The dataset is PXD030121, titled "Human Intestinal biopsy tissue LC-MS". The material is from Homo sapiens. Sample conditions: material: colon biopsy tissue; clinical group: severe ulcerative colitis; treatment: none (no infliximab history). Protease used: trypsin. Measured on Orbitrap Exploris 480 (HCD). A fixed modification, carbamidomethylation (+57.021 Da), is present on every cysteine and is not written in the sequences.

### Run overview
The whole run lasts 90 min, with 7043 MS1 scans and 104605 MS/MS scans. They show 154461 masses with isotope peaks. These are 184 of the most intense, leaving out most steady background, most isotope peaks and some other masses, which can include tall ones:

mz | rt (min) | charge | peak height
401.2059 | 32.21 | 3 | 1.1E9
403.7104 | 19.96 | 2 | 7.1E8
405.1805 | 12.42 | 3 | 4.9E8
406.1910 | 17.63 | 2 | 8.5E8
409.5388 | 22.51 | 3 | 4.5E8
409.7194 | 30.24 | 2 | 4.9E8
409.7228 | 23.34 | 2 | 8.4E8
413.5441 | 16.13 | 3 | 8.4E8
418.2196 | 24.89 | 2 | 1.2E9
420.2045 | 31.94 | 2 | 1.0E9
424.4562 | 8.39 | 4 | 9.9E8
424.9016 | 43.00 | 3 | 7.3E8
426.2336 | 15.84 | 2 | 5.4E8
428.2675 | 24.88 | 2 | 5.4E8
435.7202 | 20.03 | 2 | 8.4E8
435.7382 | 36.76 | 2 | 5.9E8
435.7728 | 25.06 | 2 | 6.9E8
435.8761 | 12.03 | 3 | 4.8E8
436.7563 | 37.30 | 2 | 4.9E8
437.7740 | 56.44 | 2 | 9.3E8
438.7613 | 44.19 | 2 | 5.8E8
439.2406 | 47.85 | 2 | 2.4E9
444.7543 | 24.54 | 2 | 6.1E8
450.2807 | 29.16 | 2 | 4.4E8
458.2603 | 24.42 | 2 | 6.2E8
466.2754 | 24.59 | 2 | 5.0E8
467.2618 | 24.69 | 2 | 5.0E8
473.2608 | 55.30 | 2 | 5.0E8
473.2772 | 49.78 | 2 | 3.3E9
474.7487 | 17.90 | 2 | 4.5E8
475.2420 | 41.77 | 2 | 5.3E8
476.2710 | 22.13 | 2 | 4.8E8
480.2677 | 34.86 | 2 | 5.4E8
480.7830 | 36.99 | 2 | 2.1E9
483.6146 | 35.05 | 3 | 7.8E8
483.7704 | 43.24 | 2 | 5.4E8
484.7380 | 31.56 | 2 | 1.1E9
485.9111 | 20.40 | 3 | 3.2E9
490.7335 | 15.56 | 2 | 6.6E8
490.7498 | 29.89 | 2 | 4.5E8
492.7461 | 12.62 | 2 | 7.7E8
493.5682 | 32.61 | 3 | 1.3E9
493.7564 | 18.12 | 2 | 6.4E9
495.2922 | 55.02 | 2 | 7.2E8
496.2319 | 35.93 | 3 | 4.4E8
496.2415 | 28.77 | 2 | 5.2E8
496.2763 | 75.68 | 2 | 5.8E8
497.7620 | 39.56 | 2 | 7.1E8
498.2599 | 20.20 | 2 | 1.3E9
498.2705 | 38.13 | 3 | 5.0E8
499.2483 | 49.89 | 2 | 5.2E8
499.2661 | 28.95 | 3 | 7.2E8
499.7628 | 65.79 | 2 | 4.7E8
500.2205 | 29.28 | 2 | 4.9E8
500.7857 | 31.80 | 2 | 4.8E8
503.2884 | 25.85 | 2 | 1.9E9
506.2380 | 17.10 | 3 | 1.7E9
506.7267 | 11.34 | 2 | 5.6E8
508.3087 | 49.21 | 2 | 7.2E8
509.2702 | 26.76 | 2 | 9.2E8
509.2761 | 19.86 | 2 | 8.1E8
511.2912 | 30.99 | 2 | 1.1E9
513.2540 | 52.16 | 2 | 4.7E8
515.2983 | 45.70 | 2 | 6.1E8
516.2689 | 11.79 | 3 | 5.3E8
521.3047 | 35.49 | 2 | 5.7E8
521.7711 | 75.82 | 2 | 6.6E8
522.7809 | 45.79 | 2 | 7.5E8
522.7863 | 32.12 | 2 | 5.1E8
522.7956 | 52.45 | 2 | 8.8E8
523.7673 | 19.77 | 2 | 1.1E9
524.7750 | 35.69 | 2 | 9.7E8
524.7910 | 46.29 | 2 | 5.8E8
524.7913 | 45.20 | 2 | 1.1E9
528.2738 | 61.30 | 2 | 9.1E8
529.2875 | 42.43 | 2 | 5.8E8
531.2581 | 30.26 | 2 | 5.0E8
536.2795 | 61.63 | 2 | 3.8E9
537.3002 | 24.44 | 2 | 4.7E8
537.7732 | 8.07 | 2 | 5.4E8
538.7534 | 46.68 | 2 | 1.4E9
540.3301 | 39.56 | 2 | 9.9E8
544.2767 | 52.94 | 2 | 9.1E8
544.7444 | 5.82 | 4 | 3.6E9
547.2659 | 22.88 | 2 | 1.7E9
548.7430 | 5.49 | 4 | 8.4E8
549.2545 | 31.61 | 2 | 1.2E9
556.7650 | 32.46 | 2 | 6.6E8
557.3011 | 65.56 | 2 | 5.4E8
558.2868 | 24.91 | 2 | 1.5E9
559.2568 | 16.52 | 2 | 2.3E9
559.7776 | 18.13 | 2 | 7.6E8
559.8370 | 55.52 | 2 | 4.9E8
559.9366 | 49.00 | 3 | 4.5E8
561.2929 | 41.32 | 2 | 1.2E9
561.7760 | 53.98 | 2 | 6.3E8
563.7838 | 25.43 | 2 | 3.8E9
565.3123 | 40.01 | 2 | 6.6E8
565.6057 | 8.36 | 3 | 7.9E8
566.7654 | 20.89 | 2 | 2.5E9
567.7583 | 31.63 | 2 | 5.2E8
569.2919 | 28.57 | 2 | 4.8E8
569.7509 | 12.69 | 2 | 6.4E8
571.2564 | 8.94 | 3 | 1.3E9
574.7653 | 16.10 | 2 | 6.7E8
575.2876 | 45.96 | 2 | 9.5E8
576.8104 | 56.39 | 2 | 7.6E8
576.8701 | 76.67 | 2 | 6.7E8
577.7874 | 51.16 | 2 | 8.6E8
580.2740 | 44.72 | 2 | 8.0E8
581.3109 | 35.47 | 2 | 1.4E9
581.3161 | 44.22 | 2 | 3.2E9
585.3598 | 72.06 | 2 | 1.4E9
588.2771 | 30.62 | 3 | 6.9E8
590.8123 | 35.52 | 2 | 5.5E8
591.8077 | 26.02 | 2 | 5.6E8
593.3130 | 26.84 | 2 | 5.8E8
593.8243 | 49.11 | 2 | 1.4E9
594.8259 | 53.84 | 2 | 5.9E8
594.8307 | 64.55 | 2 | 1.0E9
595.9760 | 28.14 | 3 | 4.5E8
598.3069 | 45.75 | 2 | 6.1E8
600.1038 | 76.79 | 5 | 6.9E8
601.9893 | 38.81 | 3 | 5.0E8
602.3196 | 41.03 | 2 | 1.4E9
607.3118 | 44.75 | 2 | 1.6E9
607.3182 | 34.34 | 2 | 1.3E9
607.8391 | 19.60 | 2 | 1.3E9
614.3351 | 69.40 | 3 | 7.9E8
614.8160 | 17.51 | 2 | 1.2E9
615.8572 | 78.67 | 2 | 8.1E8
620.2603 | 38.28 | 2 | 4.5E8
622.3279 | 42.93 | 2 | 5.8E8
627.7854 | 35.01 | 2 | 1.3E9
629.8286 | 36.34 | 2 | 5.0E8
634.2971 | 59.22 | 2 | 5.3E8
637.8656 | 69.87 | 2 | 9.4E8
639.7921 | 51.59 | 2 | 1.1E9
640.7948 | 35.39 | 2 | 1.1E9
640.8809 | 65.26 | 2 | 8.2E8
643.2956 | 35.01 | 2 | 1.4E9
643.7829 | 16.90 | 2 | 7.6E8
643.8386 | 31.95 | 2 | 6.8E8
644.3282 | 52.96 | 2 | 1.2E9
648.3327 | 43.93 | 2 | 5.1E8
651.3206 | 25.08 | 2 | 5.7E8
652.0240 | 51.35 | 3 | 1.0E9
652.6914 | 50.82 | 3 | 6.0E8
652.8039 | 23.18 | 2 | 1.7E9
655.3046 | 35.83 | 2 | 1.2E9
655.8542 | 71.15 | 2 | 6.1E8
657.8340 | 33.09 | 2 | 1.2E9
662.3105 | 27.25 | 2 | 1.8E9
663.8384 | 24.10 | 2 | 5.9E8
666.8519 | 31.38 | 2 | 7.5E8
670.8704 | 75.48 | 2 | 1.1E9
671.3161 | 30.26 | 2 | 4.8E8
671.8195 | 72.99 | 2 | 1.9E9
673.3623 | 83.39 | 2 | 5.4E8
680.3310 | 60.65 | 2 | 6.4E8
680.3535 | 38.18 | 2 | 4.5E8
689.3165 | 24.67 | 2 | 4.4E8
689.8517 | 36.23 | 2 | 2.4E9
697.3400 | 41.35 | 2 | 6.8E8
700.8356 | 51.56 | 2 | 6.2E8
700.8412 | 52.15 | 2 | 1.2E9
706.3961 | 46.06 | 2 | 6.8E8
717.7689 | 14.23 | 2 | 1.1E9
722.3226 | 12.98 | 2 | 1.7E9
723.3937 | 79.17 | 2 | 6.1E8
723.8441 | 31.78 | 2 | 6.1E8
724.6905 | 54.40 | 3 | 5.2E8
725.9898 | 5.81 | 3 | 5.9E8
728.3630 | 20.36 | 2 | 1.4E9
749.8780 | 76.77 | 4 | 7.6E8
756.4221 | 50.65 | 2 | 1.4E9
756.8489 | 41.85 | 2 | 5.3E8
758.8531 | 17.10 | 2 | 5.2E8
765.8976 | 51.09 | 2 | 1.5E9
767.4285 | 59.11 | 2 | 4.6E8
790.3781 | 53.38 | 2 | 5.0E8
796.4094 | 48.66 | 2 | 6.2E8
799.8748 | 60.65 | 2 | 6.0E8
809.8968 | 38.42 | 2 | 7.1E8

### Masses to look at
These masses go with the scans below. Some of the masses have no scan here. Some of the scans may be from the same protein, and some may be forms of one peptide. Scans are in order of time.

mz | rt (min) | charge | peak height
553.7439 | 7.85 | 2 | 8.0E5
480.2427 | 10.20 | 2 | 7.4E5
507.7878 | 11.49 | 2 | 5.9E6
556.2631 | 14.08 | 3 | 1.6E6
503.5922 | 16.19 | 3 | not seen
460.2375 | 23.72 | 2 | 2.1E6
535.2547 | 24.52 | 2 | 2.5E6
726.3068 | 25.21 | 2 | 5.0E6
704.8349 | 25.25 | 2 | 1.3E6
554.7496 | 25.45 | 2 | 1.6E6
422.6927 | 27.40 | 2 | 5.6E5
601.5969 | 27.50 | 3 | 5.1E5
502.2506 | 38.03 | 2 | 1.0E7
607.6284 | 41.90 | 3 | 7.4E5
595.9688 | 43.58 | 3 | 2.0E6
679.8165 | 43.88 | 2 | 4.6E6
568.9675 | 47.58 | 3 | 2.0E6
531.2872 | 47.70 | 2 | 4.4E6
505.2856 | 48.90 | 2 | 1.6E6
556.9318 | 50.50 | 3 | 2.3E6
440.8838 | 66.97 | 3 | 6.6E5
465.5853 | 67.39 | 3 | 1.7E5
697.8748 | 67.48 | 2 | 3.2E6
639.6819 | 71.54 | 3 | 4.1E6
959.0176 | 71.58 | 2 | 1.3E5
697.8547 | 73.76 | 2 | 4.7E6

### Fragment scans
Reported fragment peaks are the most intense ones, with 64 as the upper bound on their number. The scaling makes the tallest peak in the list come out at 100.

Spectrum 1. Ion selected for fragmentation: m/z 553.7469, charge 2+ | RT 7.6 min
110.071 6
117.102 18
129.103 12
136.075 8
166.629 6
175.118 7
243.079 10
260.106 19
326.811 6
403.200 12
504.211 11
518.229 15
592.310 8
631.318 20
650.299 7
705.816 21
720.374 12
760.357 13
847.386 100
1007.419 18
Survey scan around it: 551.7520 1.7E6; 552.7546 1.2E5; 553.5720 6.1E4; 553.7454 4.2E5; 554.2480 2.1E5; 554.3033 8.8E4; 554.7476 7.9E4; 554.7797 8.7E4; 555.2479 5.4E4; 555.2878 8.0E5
Assignments: 175.118: y1 +R, 403.200: y3 +NN, 518.229: y4 +D, 631.318: y5 +L, 760.357: y6 +E, 847.386: y7 +S, 1007.419: y8 +C, 504.211: y8++, 260.106: b2 +VC
Proposed sequence: VCSELDNNR
Estimated confidence: 0.99
Other candidates: none

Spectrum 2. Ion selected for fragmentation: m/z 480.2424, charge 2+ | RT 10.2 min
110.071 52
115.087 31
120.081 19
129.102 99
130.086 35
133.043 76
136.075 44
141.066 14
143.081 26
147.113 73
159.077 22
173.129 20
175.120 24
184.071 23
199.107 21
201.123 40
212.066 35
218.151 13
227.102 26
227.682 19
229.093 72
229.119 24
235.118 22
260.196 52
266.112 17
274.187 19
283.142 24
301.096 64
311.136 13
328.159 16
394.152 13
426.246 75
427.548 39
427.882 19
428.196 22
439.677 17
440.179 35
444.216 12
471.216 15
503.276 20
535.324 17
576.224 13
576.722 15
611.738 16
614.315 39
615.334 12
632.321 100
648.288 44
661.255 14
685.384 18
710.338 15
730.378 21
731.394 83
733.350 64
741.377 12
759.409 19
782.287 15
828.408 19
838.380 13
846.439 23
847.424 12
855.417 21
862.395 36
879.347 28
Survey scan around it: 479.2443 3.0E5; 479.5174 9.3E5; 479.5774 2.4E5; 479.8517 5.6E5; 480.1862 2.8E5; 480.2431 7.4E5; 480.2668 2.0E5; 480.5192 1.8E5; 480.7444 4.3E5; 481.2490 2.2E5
Assignments: 147.113: y1 +K, 260.196: y2 +L, 503.276: y4 +QD, 632.321: y5 +E, 731.394: y6 +V, 229.093: b2 +NN, 328.159: b3 +V, 129.102: y1-H2O, 130.086: y1-NH3, 614.315: y5-H2O, 828.408: y7-NH3, 212.066: b2-NH3, 311.136: b3-NH3, 440.179: b4-NH3, 471.216: internal NVEQ
Proposed sequence: NNVEQDLK
Estimated confidence: 0.99
Other candidates: none

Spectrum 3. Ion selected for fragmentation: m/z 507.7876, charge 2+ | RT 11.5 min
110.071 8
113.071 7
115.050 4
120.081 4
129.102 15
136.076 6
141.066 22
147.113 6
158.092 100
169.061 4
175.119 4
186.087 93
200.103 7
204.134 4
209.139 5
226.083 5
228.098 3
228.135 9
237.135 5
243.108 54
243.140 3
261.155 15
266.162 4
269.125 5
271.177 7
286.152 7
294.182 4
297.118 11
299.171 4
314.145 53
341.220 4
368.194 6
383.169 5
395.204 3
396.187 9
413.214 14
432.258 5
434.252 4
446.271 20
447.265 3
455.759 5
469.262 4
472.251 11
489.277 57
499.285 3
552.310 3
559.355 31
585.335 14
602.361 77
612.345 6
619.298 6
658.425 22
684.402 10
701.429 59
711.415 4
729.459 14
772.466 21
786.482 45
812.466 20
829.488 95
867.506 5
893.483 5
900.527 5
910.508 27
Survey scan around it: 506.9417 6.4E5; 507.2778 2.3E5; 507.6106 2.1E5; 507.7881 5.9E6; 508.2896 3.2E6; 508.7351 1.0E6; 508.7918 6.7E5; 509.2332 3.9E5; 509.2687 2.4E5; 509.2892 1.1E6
Assignments: 147.113: y1 +K, 204.134: y2 +G, 261.155: y3 +G, 432.258: y4 +K(carb), 489.277: y5 +G, 602.361: y6 +I, 701.429: y7 +V, 772.466: y8 +A, 829.488: y9 +G, 900.527: y10 +A, 186.087: b2 +NA, 243.108: b3 +G, 314.145: b4 +A, 413.214: b5 +V, 129.102: y1-H2O, 472.251: y5-NH3, 585.335: y6-NH3, 684.402: y7-NH3, 812.466: y9-NH3, 169.061: b2-NH3, 226.083: b3-NH3, 297.118: b4-NH3, 395.204: b5-H2O, 396.187: b5-NH3, 158.092: a2, 286.152: a4, 115.050: internal GG, 200.103: internal AGA, 228.135: internal GAV, 299.171: internal AGAV, 341.220: internal GAVI
Proposed sequence: NAGAVIGK(carb)GGK
Estimated confidence: 0.90
Other candidates: none

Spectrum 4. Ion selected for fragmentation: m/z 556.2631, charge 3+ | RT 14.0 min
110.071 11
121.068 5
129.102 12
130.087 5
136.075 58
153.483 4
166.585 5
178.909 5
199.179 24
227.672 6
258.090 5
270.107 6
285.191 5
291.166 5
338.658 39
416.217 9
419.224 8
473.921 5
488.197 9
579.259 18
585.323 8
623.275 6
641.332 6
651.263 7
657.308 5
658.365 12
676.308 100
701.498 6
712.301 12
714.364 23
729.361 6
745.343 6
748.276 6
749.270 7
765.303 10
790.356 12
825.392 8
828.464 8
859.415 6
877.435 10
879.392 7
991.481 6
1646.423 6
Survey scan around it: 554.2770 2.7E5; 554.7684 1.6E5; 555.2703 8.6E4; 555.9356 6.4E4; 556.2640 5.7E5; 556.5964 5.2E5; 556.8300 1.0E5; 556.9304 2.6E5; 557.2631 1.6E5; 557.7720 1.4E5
Assignments: 291.166: y3 +GSK, 419.224: y4 +Q, 579.259: y5 +C, 676.308: y6 +P, 338.658: y6++, 790.356: y7 +N, 585.323: b5, 714.364: b6 +E, 877.435: b7 +Y, 991.481: b8 +N, 129.102: y1-H2O, 130.087: y1-NH3, 712.301: y12-NH3++, 859.415: b7-H2O, 199.179: a2, 258.090: internal PC, 488.197: internal KDDE, 136.075: imm Y
Proposed sequence: LIKDDEYNPCQGSK
Estimated confidence: 0.99
Other candidates: none

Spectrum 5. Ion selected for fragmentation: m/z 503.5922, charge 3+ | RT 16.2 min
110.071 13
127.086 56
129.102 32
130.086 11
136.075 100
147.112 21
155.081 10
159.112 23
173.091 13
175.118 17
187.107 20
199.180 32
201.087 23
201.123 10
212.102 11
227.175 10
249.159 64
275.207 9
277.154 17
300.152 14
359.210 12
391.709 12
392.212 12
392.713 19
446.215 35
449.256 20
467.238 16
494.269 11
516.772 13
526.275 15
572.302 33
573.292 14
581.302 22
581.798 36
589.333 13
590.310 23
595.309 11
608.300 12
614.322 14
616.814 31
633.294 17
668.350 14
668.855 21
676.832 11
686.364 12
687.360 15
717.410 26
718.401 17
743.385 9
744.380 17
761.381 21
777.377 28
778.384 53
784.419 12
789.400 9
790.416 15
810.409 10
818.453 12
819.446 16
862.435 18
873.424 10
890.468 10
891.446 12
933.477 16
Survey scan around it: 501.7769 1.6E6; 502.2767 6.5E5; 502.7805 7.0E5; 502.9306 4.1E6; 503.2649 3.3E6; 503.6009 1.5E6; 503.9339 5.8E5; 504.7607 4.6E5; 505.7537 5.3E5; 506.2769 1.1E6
Assignments: 175.118: y1 +R, 589.333: y4 +DK(carb)K, 761.381: y6 +GD, 862.435: y7 +T, 933.477: y8 +A, 467.238: y8++, 516.772: y9++ +V, 581.302: y10++ +E, 616.814: y11++ +A, 277.154: b2 +YL, 686.364: y5-H2O, 743.385: y6-H2O, 608.300: y11-NH3++, 249.159: a2, 300.152: internal AEV, 136.075: imm Y
Proposed sequence: YLAEVATGDDK(carb)KR
Estimated confidence: 0.45
Other candidates: YLAEVATGDDKK(carb)R, probability 0.40
The peaks do not settle the modification site.

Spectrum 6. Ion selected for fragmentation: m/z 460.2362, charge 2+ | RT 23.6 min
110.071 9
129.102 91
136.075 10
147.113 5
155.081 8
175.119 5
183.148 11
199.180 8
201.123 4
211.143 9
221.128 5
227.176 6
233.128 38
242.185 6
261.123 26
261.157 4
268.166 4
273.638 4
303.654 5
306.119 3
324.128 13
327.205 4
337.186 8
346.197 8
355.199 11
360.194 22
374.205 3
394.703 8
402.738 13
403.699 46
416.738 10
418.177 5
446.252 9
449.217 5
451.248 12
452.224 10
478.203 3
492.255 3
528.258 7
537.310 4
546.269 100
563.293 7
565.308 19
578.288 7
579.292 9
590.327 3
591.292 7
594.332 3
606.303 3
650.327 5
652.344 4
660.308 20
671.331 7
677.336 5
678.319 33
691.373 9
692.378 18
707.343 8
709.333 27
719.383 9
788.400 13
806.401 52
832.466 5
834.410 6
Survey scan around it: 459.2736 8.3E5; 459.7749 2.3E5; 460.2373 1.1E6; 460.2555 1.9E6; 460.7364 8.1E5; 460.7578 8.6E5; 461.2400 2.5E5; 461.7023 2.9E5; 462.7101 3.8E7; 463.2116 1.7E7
Assignments: 147.113: y1 +K, 261.157: y2 +N, 449.217: y4 +GM, 546.269: y5 +P, 273.638: y5++, 709.333: y6 +Y, 403.699: y7++ +P, 211.143: b2 +IP, 374.205: b3 +Y, 129.102: y1-H2O, 183.148: a2, 136.075: imm Y
Proposed sequence: IPYPGMNK
Estimated confidence: 0.99
Other candidates: none

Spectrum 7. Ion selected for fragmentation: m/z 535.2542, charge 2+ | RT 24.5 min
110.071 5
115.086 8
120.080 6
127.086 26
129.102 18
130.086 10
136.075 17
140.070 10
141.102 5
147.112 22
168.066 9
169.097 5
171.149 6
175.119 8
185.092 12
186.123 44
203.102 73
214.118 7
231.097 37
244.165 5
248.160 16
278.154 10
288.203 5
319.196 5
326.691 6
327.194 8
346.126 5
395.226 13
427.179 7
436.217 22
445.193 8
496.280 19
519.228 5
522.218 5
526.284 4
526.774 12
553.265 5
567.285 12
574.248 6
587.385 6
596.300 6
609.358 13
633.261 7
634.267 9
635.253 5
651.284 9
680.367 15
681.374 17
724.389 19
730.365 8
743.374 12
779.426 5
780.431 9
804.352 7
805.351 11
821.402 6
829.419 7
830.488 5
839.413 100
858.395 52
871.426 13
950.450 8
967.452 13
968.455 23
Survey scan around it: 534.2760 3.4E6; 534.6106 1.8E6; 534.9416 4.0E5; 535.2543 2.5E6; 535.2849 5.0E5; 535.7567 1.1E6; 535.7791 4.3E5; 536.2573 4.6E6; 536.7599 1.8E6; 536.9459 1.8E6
Assignments: 147.112: y1 +K, 248.160: y2 +T, 395.226: y3 +F, 496.280: y4 +T, 609.358: y5 +L, 724.389: y6 +D, 839.413: y7 +D, 968.455: y8 +E, 231.097: b2 +TE, 346.126: b3 +D, 129.102: y1-H2O, 130.086: y1-NH3, 821.402: y7-H2O, 950.450: y8-H2O, 203.102: a2, 445.193: internal DDLT, 120.080: imm F
Proposed sequence: TEDDLTFTK
Estimated confidence: 0.99
Other candidates: none

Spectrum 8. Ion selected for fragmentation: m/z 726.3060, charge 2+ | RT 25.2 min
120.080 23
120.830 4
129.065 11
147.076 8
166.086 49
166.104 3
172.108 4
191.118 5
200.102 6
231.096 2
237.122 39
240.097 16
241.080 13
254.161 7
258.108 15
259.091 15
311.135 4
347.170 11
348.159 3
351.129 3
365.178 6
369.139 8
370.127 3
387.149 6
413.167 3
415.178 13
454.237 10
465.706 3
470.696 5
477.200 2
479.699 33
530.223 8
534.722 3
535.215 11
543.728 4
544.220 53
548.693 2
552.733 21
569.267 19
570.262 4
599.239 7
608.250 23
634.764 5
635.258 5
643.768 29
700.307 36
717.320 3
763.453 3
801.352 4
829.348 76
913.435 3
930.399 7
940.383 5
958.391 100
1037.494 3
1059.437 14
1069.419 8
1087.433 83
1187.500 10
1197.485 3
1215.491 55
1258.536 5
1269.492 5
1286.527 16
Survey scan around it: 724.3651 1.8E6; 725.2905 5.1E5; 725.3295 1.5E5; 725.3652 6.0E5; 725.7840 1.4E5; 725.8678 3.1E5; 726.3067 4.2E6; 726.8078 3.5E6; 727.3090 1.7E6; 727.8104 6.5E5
Assignments: 166.086: y1 +F, 237.122: y2 +A, 365.178: y3 +Q, 254.161: b2 +RP, 454.237: b4 +AE, 569.267: b5 +D, 700.307: b6 +M, 829.348: b7 +E, 415.178: b7++, 958.391: b8 +E, 479.699: b8++, 1087.433: b9 +E, 544.220: b9++, 1215.491: b10 +Q, 608.250: b10++, 1286.527: b11 +A, 643.768: b11++, 347.170: y3-H2O, 477.200: y4-NH3, 940.383: b8-H2O, 470.696: b8-H2O++, 1069.419: b9-H2O, 535.215: b9-H2O++, 1197.485: b10-H2O, 599.239: b10-H2O++, 1269.492: b11-NH3, 634.764: b11-H2O++, 635.258: b11-NH3++, 801.352: a7, 930.399: a8, 1059.437: a9, 1187.500: a10, 1258.536: a11, 172.108: internal QA-CO, 200.102: internal QA, 231.096: internal EE-CO, 240.097: internal EQ-H2O, 241.080: internal EE-H2O, 258.108: internal EQ, 259.091: internal EE, 369.139: internal EEQ-H2O, 387.149: internal EEQ, 413.167: internal PAED, 120.080: imm F
Proposed sequence: RPAEDMEEEQAF
Estimated confidence: 0.99
Other candidates: none

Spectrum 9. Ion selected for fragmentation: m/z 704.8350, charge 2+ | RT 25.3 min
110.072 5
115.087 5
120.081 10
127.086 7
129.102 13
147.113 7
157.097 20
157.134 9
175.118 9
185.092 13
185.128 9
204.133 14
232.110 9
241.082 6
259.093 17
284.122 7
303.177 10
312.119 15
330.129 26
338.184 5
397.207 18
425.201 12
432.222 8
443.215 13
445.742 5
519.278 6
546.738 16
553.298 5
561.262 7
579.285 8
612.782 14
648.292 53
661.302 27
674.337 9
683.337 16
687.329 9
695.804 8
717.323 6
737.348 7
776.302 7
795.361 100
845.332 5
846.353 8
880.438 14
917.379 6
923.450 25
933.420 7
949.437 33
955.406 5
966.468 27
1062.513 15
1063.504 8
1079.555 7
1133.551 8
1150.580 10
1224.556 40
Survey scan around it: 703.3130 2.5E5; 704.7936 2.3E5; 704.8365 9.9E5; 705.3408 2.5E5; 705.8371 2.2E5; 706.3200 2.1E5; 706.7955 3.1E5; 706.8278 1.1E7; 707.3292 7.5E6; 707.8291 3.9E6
Assignments: 175.118: y1 +R, 303.177: y2 +Q, 432.222: y3 +E, 561.262: y4 +E, 648.292: y5 +S, 795.361: y6 +F, 966.468: y7 +K(carb), 1079.555: y8 +I, 1150.580: y9 +A, 259.093: b2 +EE, 330.129: b3 +A, 443.215: b4 +I, 949.437: y7-NH3, 1062.513: y8-NH3, 1133.551: y9-NH3, 241.082: b2-H2O, 312.119: b3-H2O, 425.201: b4-H2O, 157.134: internal AI-CO, 185.128: internal AI, 120.081: imm F
Proposed sequence: EEAIK(carb)FSEEQR
Estimated confidence: 0.90
Other candidates: none

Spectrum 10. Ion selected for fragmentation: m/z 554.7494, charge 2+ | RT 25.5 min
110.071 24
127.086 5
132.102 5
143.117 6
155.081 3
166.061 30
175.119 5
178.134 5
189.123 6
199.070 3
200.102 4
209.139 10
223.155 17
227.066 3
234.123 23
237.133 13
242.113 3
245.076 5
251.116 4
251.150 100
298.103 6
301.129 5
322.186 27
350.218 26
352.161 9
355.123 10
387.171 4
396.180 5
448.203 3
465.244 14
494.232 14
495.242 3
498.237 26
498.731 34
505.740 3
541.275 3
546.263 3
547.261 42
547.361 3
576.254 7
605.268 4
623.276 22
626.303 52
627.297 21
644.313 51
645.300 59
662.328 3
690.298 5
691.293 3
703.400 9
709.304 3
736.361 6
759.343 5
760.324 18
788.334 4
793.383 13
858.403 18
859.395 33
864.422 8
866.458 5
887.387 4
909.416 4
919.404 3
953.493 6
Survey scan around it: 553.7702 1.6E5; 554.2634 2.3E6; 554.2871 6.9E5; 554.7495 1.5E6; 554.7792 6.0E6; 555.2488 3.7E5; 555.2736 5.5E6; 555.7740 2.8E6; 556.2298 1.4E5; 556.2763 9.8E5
Assignments: 175.119: y1 +R, 322.186: y2 +F, 494.232: y4 +GD, 623.276: y5 +E, 736.361: y6 +L, 793.383: y7 +G, 864.422: y8 +A, 245.076: b2 +ED, 605.268: y5-H2O, 227.066: b2-H2O, 298.103: b3-H2O, 355.123: b4-H2O
Proposed sequence: EDAGLEGDFR
Estimated confidence: 0.90
Other candidates: none
Likely co-fragmented peptide: GPSYGLSAEVK (2+, m/z 554.29): 155.081: b2, 242.113: b3, 703.400: y7, 866.458: y8, 953.493: y9

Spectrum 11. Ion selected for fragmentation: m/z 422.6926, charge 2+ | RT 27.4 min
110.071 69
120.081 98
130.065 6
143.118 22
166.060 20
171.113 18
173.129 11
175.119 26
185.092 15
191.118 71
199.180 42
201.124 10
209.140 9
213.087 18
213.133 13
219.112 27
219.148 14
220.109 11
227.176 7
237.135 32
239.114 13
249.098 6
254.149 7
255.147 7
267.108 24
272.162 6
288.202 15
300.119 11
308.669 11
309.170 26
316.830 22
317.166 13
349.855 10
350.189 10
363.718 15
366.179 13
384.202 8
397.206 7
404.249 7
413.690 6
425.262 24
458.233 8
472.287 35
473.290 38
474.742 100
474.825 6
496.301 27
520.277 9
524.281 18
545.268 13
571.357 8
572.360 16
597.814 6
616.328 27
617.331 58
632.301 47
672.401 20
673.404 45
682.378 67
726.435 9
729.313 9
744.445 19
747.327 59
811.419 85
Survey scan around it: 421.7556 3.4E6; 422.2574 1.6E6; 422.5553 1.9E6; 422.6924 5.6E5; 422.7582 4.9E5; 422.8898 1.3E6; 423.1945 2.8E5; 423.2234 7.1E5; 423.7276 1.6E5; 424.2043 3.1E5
Assignments: 175.119: y1 +R, 458.233: y4 +GPE, 545.268: y5 +S, 632.301: y6 +S, 747.327: y7 +D, 213.087: b2 +PD, 300.119: b3 +S, 729.313: y7-H2O, 185.092: a2, 413.690: p-H2O++
Proposed sequence: PDSSGPER
Estimated confidence: 0.80
Other candidates: other, probability 0.20

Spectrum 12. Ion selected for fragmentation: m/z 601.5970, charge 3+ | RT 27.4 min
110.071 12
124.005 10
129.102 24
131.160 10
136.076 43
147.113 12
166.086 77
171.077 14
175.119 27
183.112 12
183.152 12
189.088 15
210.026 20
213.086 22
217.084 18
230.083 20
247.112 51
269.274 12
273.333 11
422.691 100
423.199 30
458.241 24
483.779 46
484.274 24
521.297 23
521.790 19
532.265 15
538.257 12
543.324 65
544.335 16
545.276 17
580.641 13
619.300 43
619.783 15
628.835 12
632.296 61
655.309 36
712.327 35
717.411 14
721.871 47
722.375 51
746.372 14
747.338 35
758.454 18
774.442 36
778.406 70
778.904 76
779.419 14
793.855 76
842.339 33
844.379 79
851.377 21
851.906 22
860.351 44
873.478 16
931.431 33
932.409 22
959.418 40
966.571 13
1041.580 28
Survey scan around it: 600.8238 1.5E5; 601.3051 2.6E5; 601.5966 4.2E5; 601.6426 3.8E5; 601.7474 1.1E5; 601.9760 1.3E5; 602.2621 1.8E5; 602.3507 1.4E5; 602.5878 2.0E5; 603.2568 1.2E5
Assignments: no assignments
Proposed sequence: unassigned

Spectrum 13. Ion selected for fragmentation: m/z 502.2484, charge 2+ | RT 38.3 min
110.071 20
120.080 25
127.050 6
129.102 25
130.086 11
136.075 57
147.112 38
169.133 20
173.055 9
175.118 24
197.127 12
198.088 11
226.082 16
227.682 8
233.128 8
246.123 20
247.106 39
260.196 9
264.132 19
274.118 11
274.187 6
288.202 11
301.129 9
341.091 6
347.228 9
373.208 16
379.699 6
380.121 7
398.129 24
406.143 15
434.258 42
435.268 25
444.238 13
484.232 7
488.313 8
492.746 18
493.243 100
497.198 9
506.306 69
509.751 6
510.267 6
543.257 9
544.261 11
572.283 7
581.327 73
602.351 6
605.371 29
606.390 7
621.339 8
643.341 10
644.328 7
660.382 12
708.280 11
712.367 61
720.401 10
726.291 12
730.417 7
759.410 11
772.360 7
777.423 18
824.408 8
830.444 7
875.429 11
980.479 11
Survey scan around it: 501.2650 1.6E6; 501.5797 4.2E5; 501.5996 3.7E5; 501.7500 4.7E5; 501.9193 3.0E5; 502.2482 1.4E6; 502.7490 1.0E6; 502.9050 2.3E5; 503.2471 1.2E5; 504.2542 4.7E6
Assignments: 147.112: y1 +K, 260.196: y2 +L, 347.228: y3 +S, 434.258: y4 +S, 581.327: y5 +F, 712.367: y6 +M, 875.429: y7 +Y, 129.102: y1-H2O, 130.086: y1-NH3, 274.118: b2-H2O, 406.143: b3-NH3, 726.291: b6-H2O, 264.132: a2, 493.243: p-H2O++, 120.080: imm F, 136.075: imm Y
Proposed sequence: QYMFSSLK
Estimated confidence: 0.99
Other candidates: none

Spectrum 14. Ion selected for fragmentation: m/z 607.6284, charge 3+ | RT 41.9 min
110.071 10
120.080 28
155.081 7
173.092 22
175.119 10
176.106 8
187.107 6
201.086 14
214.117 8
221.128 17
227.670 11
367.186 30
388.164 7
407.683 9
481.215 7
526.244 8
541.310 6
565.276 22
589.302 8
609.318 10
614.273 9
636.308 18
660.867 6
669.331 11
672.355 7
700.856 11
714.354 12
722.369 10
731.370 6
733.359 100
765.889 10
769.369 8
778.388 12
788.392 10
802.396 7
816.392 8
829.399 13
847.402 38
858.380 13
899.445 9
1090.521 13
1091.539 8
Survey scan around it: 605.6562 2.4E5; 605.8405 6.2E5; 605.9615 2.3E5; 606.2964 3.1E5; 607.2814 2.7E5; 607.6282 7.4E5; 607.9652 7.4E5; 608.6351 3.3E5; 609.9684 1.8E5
Assignments: 175.119: y1 +R, 565.276: y4 +ENF, 636.308: y5 +A, 733.359: y6 +P, 367.186: y6++, 847.402: y7 +N, 1090.521: y10 +GSV, 201.086: b2 +AE, 731.370: b8, 788.392: b9 +G, 829.399: y7-H2O, 802.396: y16-NH3++, 614.273: b7-H2O, 173.092: a2, 187.107: internal SV, 214.117: internal VN, 120.080: imm F
Proposed sequence: AEGSVTSVGSVNPAENFR
Estimated confidence: 0.90
Other candidates: none

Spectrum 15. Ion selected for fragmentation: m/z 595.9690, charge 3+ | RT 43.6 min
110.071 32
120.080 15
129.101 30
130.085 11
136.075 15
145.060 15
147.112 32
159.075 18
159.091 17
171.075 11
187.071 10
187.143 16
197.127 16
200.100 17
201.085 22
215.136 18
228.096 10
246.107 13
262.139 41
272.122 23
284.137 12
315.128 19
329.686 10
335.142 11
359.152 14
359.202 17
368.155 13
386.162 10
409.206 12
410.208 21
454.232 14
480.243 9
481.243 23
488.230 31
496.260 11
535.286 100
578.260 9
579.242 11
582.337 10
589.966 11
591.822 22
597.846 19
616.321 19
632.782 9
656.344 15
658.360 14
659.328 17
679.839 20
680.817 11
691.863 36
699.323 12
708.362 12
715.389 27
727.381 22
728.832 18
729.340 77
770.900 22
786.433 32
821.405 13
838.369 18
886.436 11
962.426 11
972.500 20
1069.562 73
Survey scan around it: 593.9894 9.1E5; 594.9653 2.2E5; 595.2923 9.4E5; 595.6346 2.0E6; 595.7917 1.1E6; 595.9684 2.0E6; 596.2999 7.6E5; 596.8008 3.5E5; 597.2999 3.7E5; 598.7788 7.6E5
Assignments: 147.112: y1 +K, 262.139: y2 +D, 488.230: y4 +PE, 616.321: y5 +K, 715.389: y6 +V, 786.433: y7 +A, 972.500: y8 +W, 1069.562: y9 +P, 535.286: y9++, 591.822: y10++ +L, 656.344: y11++ +E, 691.863: y12++ +A, 727.381: y13++ +A, 770.900: y14++ +S, 145.060: b2 +SG, 246.107: b3 +T, 129.101: y1-H2O, 130.085: y1-NH3, 228.096: b3-H2O, 315.128: b4-H2O, 386.162: b5-H2O, 699.323: b8-H2O, 589.966: p-H2O+++, 159.075: internal GT, 201.085: internal AE, 272.122: internal AAE, 284.137: internal PW, 359.152: internal SAAE, 582.337: internal PWAVK, 159.091: imm W
Proposed sequence: SGTSAAELPWAVKPEDK
Estimated confidence: 0.99
Other candidates: none

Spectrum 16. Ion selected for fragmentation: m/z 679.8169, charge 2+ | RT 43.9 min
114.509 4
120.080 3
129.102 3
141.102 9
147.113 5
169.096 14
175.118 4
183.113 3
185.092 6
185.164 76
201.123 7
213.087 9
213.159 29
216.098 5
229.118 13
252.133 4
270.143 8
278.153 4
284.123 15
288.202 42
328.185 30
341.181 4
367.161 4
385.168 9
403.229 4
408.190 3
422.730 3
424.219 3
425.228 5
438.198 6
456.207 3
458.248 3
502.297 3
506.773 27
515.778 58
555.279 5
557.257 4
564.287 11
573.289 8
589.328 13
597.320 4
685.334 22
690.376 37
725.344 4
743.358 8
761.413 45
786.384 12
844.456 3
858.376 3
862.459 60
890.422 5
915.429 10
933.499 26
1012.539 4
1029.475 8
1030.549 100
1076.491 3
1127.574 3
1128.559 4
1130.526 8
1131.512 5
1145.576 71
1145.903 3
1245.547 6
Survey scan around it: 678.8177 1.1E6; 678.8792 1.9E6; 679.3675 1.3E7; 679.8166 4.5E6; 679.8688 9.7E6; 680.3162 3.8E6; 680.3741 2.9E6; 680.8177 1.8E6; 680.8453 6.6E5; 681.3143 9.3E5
Assignments: 147.113: y1 +K, 278.153: y2 +M, 425.228: y3 +F, 685.334: y5 +PY, 786.384: y6 +T, 915.429: y7 +E, 1029.475: y8 +N, 1130.526: y9 +T, 1245.547: y10 +D, 229.118: b2 +LD, 129.102: y1-H2O, 408.190: y3-NH3, 557.257: y9-NH3++, 201.123: a2, 120.080: imm F
Proposed sequence: LDTNETPYFMK
Estimated confidence: 0.90
Other candidates: none

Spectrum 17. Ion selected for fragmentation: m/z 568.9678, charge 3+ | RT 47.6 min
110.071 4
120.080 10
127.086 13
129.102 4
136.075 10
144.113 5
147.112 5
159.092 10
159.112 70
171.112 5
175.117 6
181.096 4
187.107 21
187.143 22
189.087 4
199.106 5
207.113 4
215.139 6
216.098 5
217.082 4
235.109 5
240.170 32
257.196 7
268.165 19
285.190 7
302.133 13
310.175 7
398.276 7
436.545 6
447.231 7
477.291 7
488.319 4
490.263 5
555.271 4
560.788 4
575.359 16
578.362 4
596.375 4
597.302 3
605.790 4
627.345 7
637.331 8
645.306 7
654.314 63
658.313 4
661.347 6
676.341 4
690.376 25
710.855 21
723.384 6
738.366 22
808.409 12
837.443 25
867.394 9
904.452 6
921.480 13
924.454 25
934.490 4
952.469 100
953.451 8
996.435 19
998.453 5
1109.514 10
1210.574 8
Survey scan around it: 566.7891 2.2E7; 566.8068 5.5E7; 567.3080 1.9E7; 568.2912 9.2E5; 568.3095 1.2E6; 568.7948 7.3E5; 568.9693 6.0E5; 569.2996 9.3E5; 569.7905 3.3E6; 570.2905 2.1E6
Assignments: 147.112: y1 +K, 310.175: y2 +Y, 447.231: y3 +H, 738.366: y5 +YQ, 867.394: y6 +E, 996.435: y7 +E, 1109.514: y8 +L, 555.271: y8++, 1210.574: y9 +T, 605.790: y9++, 654.314: y10++ +P, 436.545: y10+++, 710.855: y11++ +I, 285.190: b2 +K(carb)I, 398.276: b3 +I, 596.375: b5 +PT, 129.102: y1-H2O, 645.306: y10-H2O++, 268.165: b2-NH3, 578.362: b5-H2O, 144.113: a1, 257.196: a2, 110.071: imm H, 136.075: imm Y
Proposed sequence: K(carb)IIPTLEEYQHYK
Estimated confidence: 0.90
Other candidates: none

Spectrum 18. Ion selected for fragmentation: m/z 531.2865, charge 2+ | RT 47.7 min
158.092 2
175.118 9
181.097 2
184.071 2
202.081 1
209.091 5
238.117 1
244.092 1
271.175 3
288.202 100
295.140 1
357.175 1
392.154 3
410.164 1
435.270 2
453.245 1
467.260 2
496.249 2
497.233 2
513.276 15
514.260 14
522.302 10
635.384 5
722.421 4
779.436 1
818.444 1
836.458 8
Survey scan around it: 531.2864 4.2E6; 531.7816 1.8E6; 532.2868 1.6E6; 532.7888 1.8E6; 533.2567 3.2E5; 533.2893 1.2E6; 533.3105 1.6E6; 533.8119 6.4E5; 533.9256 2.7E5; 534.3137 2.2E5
Assignments: no assignments
Proposed sequence: not identified
Part of the spectrum fits: EPGGSLSFLR (2+, m/z 531.78): 175.118: y1, 288.202: y2, 435.270: y3, 522.302: y4, 635.384: y5, 722.421: y6, 779.436: y7, 836.458: y8

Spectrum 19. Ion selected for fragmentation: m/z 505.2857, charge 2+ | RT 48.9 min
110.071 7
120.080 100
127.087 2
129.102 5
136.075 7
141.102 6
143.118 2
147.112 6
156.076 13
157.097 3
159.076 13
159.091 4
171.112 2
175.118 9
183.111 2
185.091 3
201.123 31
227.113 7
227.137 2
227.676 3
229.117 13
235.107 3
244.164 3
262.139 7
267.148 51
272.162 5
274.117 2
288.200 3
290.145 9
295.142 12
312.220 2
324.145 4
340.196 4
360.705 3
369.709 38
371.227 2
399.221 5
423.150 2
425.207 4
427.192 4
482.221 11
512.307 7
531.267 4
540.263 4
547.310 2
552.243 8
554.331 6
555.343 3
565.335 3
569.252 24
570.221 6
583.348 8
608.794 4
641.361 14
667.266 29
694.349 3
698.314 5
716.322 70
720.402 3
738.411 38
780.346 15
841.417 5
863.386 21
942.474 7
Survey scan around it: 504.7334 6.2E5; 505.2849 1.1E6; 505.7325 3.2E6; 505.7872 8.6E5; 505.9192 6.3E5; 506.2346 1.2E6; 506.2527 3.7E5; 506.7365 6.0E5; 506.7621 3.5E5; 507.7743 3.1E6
Assignments: 156.076: y1 +H, 227.113: y2 +A, 340.196: y3 +L, 554.331: y5 +TL, 641.361: y6 +S, 738.411: y7 +P, 369.709: y7++, 159.076: b2 +TG, 272.162: b3 +L, 720.402: y7-H2O, 360.705: y7-H2O++, 244.164: a3, 399.221: internal LPST, 512.307: internal PSTLL, 110.071: imm H
Proposed sequence: TGLPSTLLAH
Estimated confidence: 0.99
Other candidates: none

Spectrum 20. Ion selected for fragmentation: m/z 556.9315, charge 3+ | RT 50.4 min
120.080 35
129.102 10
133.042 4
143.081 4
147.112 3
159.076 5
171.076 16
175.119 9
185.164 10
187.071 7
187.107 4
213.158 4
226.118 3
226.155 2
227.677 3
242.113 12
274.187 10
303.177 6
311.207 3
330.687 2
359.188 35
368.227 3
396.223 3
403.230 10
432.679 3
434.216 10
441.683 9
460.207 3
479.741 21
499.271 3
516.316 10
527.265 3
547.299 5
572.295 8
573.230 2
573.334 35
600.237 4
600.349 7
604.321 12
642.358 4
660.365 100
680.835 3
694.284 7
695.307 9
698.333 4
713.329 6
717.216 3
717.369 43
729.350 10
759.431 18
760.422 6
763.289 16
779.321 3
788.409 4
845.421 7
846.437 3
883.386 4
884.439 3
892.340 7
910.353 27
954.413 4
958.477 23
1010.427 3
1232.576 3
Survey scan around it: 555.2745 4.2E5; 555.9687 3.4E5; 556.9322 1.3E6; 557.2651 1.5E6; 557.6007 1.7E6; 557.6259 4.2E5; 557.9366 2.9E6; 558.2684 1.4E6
Assignments: 175.119: y1 +R, 274.187: y2 +V, 403.230: y3 +E, 516.316: y4 +L, 573.334: y5 +G, 660.365: y6 +S, 330.687: y6++, 759.431: y7 +V, 460.207: b4, 763.289: b7 +MDG, 910.353: b8 +F, 642.358: y6-H2O, 573.230: b5-H2O, 892.340: b8-H2O, 187.107: internal VS, 120.080: imm F
Proposed sequence: TDKDMDGFVSGLEVR
Estimated confidence: 0.99
Other candidates: none

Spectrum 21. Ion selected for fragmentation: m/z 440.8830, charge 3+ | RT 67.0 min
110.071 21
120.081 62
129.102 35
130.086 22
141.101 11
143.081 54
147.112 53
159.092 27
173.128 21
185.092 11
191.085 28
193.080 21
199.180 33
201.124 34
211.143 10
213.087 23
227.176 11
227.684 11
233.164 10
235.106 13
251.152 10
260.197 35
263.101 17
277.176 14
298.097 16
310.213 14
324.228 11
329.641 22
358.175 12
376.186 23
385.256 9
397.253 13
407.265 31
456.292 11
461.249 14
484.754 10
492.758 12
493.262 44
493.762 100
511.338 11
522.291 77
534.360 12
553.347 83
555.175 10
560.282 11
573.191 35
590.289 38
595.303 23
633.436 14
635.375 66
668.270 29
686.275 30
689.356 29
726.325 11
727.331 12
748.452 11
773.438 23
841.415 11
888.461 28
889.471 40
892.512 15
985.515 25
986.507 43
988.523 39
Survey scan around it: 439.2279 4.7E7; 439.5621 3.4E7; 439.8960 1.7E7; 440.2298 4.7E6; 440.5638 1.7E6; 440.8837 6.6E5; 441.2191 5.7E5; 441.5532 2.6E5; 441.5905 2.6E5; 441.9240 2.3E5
Assignments: 147.112: y1 +K, 260.197: y2 +L, 407.265: y3 +F, 522.291: y4 +D, 635.375: y5 +L, 748.452: y6 +L, 892.512: y8 +GS, 595.303: y10++ +CH, 573.191: b5, 686.275: b6 +L, 129.102: y1-H2O, 130.086: y1-NH3, 555.175: b5-H2O, 668.270: b6-H2O, 376.186: internal LDF, 110.071: imm H, 120.081: imm F
Proposed sequence: MCHGSLLDFLK
Estimated confidence: 0.99
Other candidates: none

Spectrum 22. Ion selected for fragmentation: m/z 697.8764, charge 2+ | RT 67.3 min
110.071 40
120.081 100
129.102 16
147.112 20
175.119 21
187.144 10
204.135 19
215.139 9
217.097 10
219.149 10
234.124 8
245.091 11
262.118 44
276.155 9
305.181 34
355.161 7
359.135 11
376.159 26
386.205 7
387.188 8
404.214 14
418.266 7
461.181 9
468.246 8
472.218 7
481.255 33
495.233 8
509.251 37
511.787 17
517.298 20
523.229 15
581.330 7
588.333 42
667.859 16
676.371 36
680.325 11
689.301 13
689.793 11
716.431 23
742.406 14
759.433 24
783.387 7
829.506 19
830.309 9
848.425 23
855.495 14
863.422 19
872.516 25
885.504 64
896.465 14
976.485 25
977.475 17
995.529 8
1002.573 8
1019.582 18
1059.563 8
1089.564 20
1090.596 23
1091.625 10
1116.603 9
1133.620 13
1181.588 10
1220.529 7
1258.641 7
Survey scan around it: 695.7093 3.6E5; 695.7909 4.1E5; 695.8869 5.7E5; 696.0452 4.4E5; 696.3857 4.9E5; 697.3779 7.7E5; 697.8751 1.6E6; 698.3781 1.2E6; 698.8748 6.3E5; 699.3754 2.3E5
Assignments: 147.112: y1 +K, 276.155: y2 +E, 404.214: y3 +Q, 517.298: y4 +L, 588.333: y5 +A, 759.433: y6 +K(carb), 872.516: y7 +L, 1019.582: y8 +F, 1133.620: y9 +N, 262.118: b2 +FN, 376.159: b3 +N, 523.229: b4 +F, 129.102: y1-H2O, 386.205: y3-H2O, 387.188: y3-NH3, 742.406: y6-NH3, 855.495: y7-NH3, 1002.573: y8-NH3, 1116.603: y9-NH3, 245.091: b2-NH3, 359.135: b3-NH3, 234.124: a2, 495.233: a4, 120.081: imm F
Proposed sequence: FNNFLK(carb)ALQEK
Estimated confidence: 0.90
Other candidates: none

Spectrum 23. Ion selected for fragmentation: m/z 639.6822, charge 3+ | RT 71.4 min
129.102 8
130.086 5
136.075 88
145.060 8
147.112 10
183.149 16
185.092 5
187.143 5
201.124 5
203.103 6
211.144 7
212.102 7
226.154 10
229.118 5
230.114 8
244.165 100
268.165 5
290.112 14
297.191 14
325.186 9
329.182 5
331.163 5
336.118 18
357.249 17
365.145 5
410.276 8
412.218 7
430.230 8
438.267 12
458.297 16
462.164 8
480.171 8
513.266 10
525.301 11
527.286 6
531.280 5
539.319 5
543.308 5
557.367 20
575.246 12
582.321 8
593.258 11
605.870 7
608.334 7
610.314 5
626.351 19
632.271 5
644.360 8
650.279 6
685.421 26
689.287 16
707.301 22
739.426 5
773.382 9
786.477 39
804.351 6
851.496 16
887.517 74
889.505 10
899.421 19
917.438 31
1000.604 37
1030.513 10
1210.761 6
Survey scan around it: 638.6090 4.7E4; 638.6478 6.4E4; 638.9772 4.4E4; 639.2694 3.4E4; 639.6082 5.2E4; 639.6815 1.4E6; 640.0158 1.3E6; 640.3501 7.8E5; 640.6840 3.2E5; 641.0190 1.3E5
Assignments: 147.112: y1 +K, 244.165: y2 +P, 357.249: y3 +I, 458.297: y4 +T, 557.367: y5 +V, 685.421: y6 +Q, 786.477: y7 +T, 887.517: y8 +T, 1000.604: y9 +I, 605.870: y11++ +PI, 145.060: b2 +GS, 365.145: b4 +YG, 480.171: b5 +D, 593.258: b6 +L, 650.279: b7 +G, 707.301: b8 +G, 804.351: b9 +P, 917.438: b10 +I, 1030.513: b11 +I, 129.102: y1-H2O, 130.086: y1-NH3, 226.154: y2-H2O, 290.112: b3-H2O, 462.164: b5-H2O, 575.246: b6-H2O, 632.271: b7-H2O, 689.287: b8-H2O, 899.421: b10-H2O, 183.149: internal PI-CO, 185.092: internal TT-H2O, 201.124: internal VT, 203.103: internal TT, 211.144: internal PI, 212.102: internal GGP, 229.118: internal DL, 230.114: internal TQ, 268.165: internal GPI, 325.186: internal LGGP, 329.182: internal TQV, 331.163: internal TTQ, 336.118: internal YGD, 430.230: internal TTQV, 136.075: imm Y
Proposed sequence: GSYGDLGGPIITTQVTIPK
Estimated confidence: 0.99
Other candidates: none

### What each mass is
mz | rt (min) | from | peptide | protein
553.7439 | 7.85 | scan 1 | VCSELDNNR | EPS15
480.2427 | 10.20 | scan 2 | NNVEQDLK | EPS15
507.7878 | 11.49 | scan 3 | NAGAVIGK(carb)GGK | HNRNPK
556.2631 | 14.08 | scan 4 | LIKDDEYNPCQGSK | FGR
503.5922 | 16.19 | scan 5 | YLAEVATGDDK(carb)KR (site uncertain) | SFN
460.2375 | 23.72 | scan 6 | IPYPGMNK | FGR
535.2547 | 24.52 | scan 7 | TEDDLTFTK | FGR
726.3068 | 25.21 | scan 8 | RPAEDMEEEQAF | HNRNPK
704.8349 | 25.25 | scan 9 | EEAIK(carb)FSEEQR | XRCC5
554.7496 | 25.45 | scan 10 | EDAGLEGDFR | FGR
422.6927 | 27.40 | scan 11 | PDSSGPER (uncertain) | HNRNPK, if the peptide is right
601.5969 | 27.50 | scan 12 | no label | -
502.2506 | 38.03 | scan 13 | QYMFSSLK | XRCC5
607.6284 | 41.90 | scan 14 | AEGSVTSVGSVNPAENFR | XRCC5
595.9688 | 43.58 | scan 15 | SGTSAAELPWAVKPEDK | EPS15
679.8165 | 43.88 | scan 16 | LDTNETPYFMK | XRCC5
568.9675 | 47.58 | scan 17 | K(carb)IIPTLEEYQHYK | a variant or close relative of HNRNPK
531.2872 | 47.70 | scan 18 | no label | -
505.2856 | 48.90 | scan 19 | TGLPSTLLAH | EPS15
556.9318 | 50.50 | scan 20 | TDKDMDGFVSGLEVR | EPS15
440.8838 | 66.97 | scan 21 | MCHGSLLDFLK | FGR
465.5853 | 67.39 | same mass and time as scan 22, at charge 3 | FNNFLK(carb)ALQEK | XRCC5
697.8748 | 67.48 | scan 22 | FNNFLK(carb)ALQEK | XRCC5
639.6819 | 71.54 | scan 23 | GSYGDLGGPIITTQVTIPK | HNRNPK
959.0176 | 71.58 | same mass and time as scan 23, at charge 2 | GSYGDLGGPIITTQVTIPK | HNRNPK
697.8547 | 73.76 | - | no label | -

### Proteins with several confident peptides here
- Scans 1, 2, 15, 19 and 20: 5 peptides of Epidermal growth factor receptor substrate 15 (EPS15, P42566). These scans cover residues 113-129, 235-249, 255-264, 350-357 and 585-593 of its 896 residues.
- Scans 3, 8, 17 and 23: 4 peptides of Heterogeneous nuclear ribonucleoprotein K (HNRNPK, P61978) or of its close relatives. Scan 11 may belong here too.
- Scans 4, 6, 7, 10 and 21: 5 peptides of Tyrosine-protein kinase Fgr (FGR, P09769). These scans cover residues 17-26, 92-100, 337-347, 406-419 and 457-464 of its 529 residues.
- Scans 9, 13, 14, 16 and 22: 5 peptides of X-ray repair cross-complementing protein 5 (XRCC5, P13010). These scans cover residues 432-439, 582-599, 624-634 and 644-665 of its 732 residues.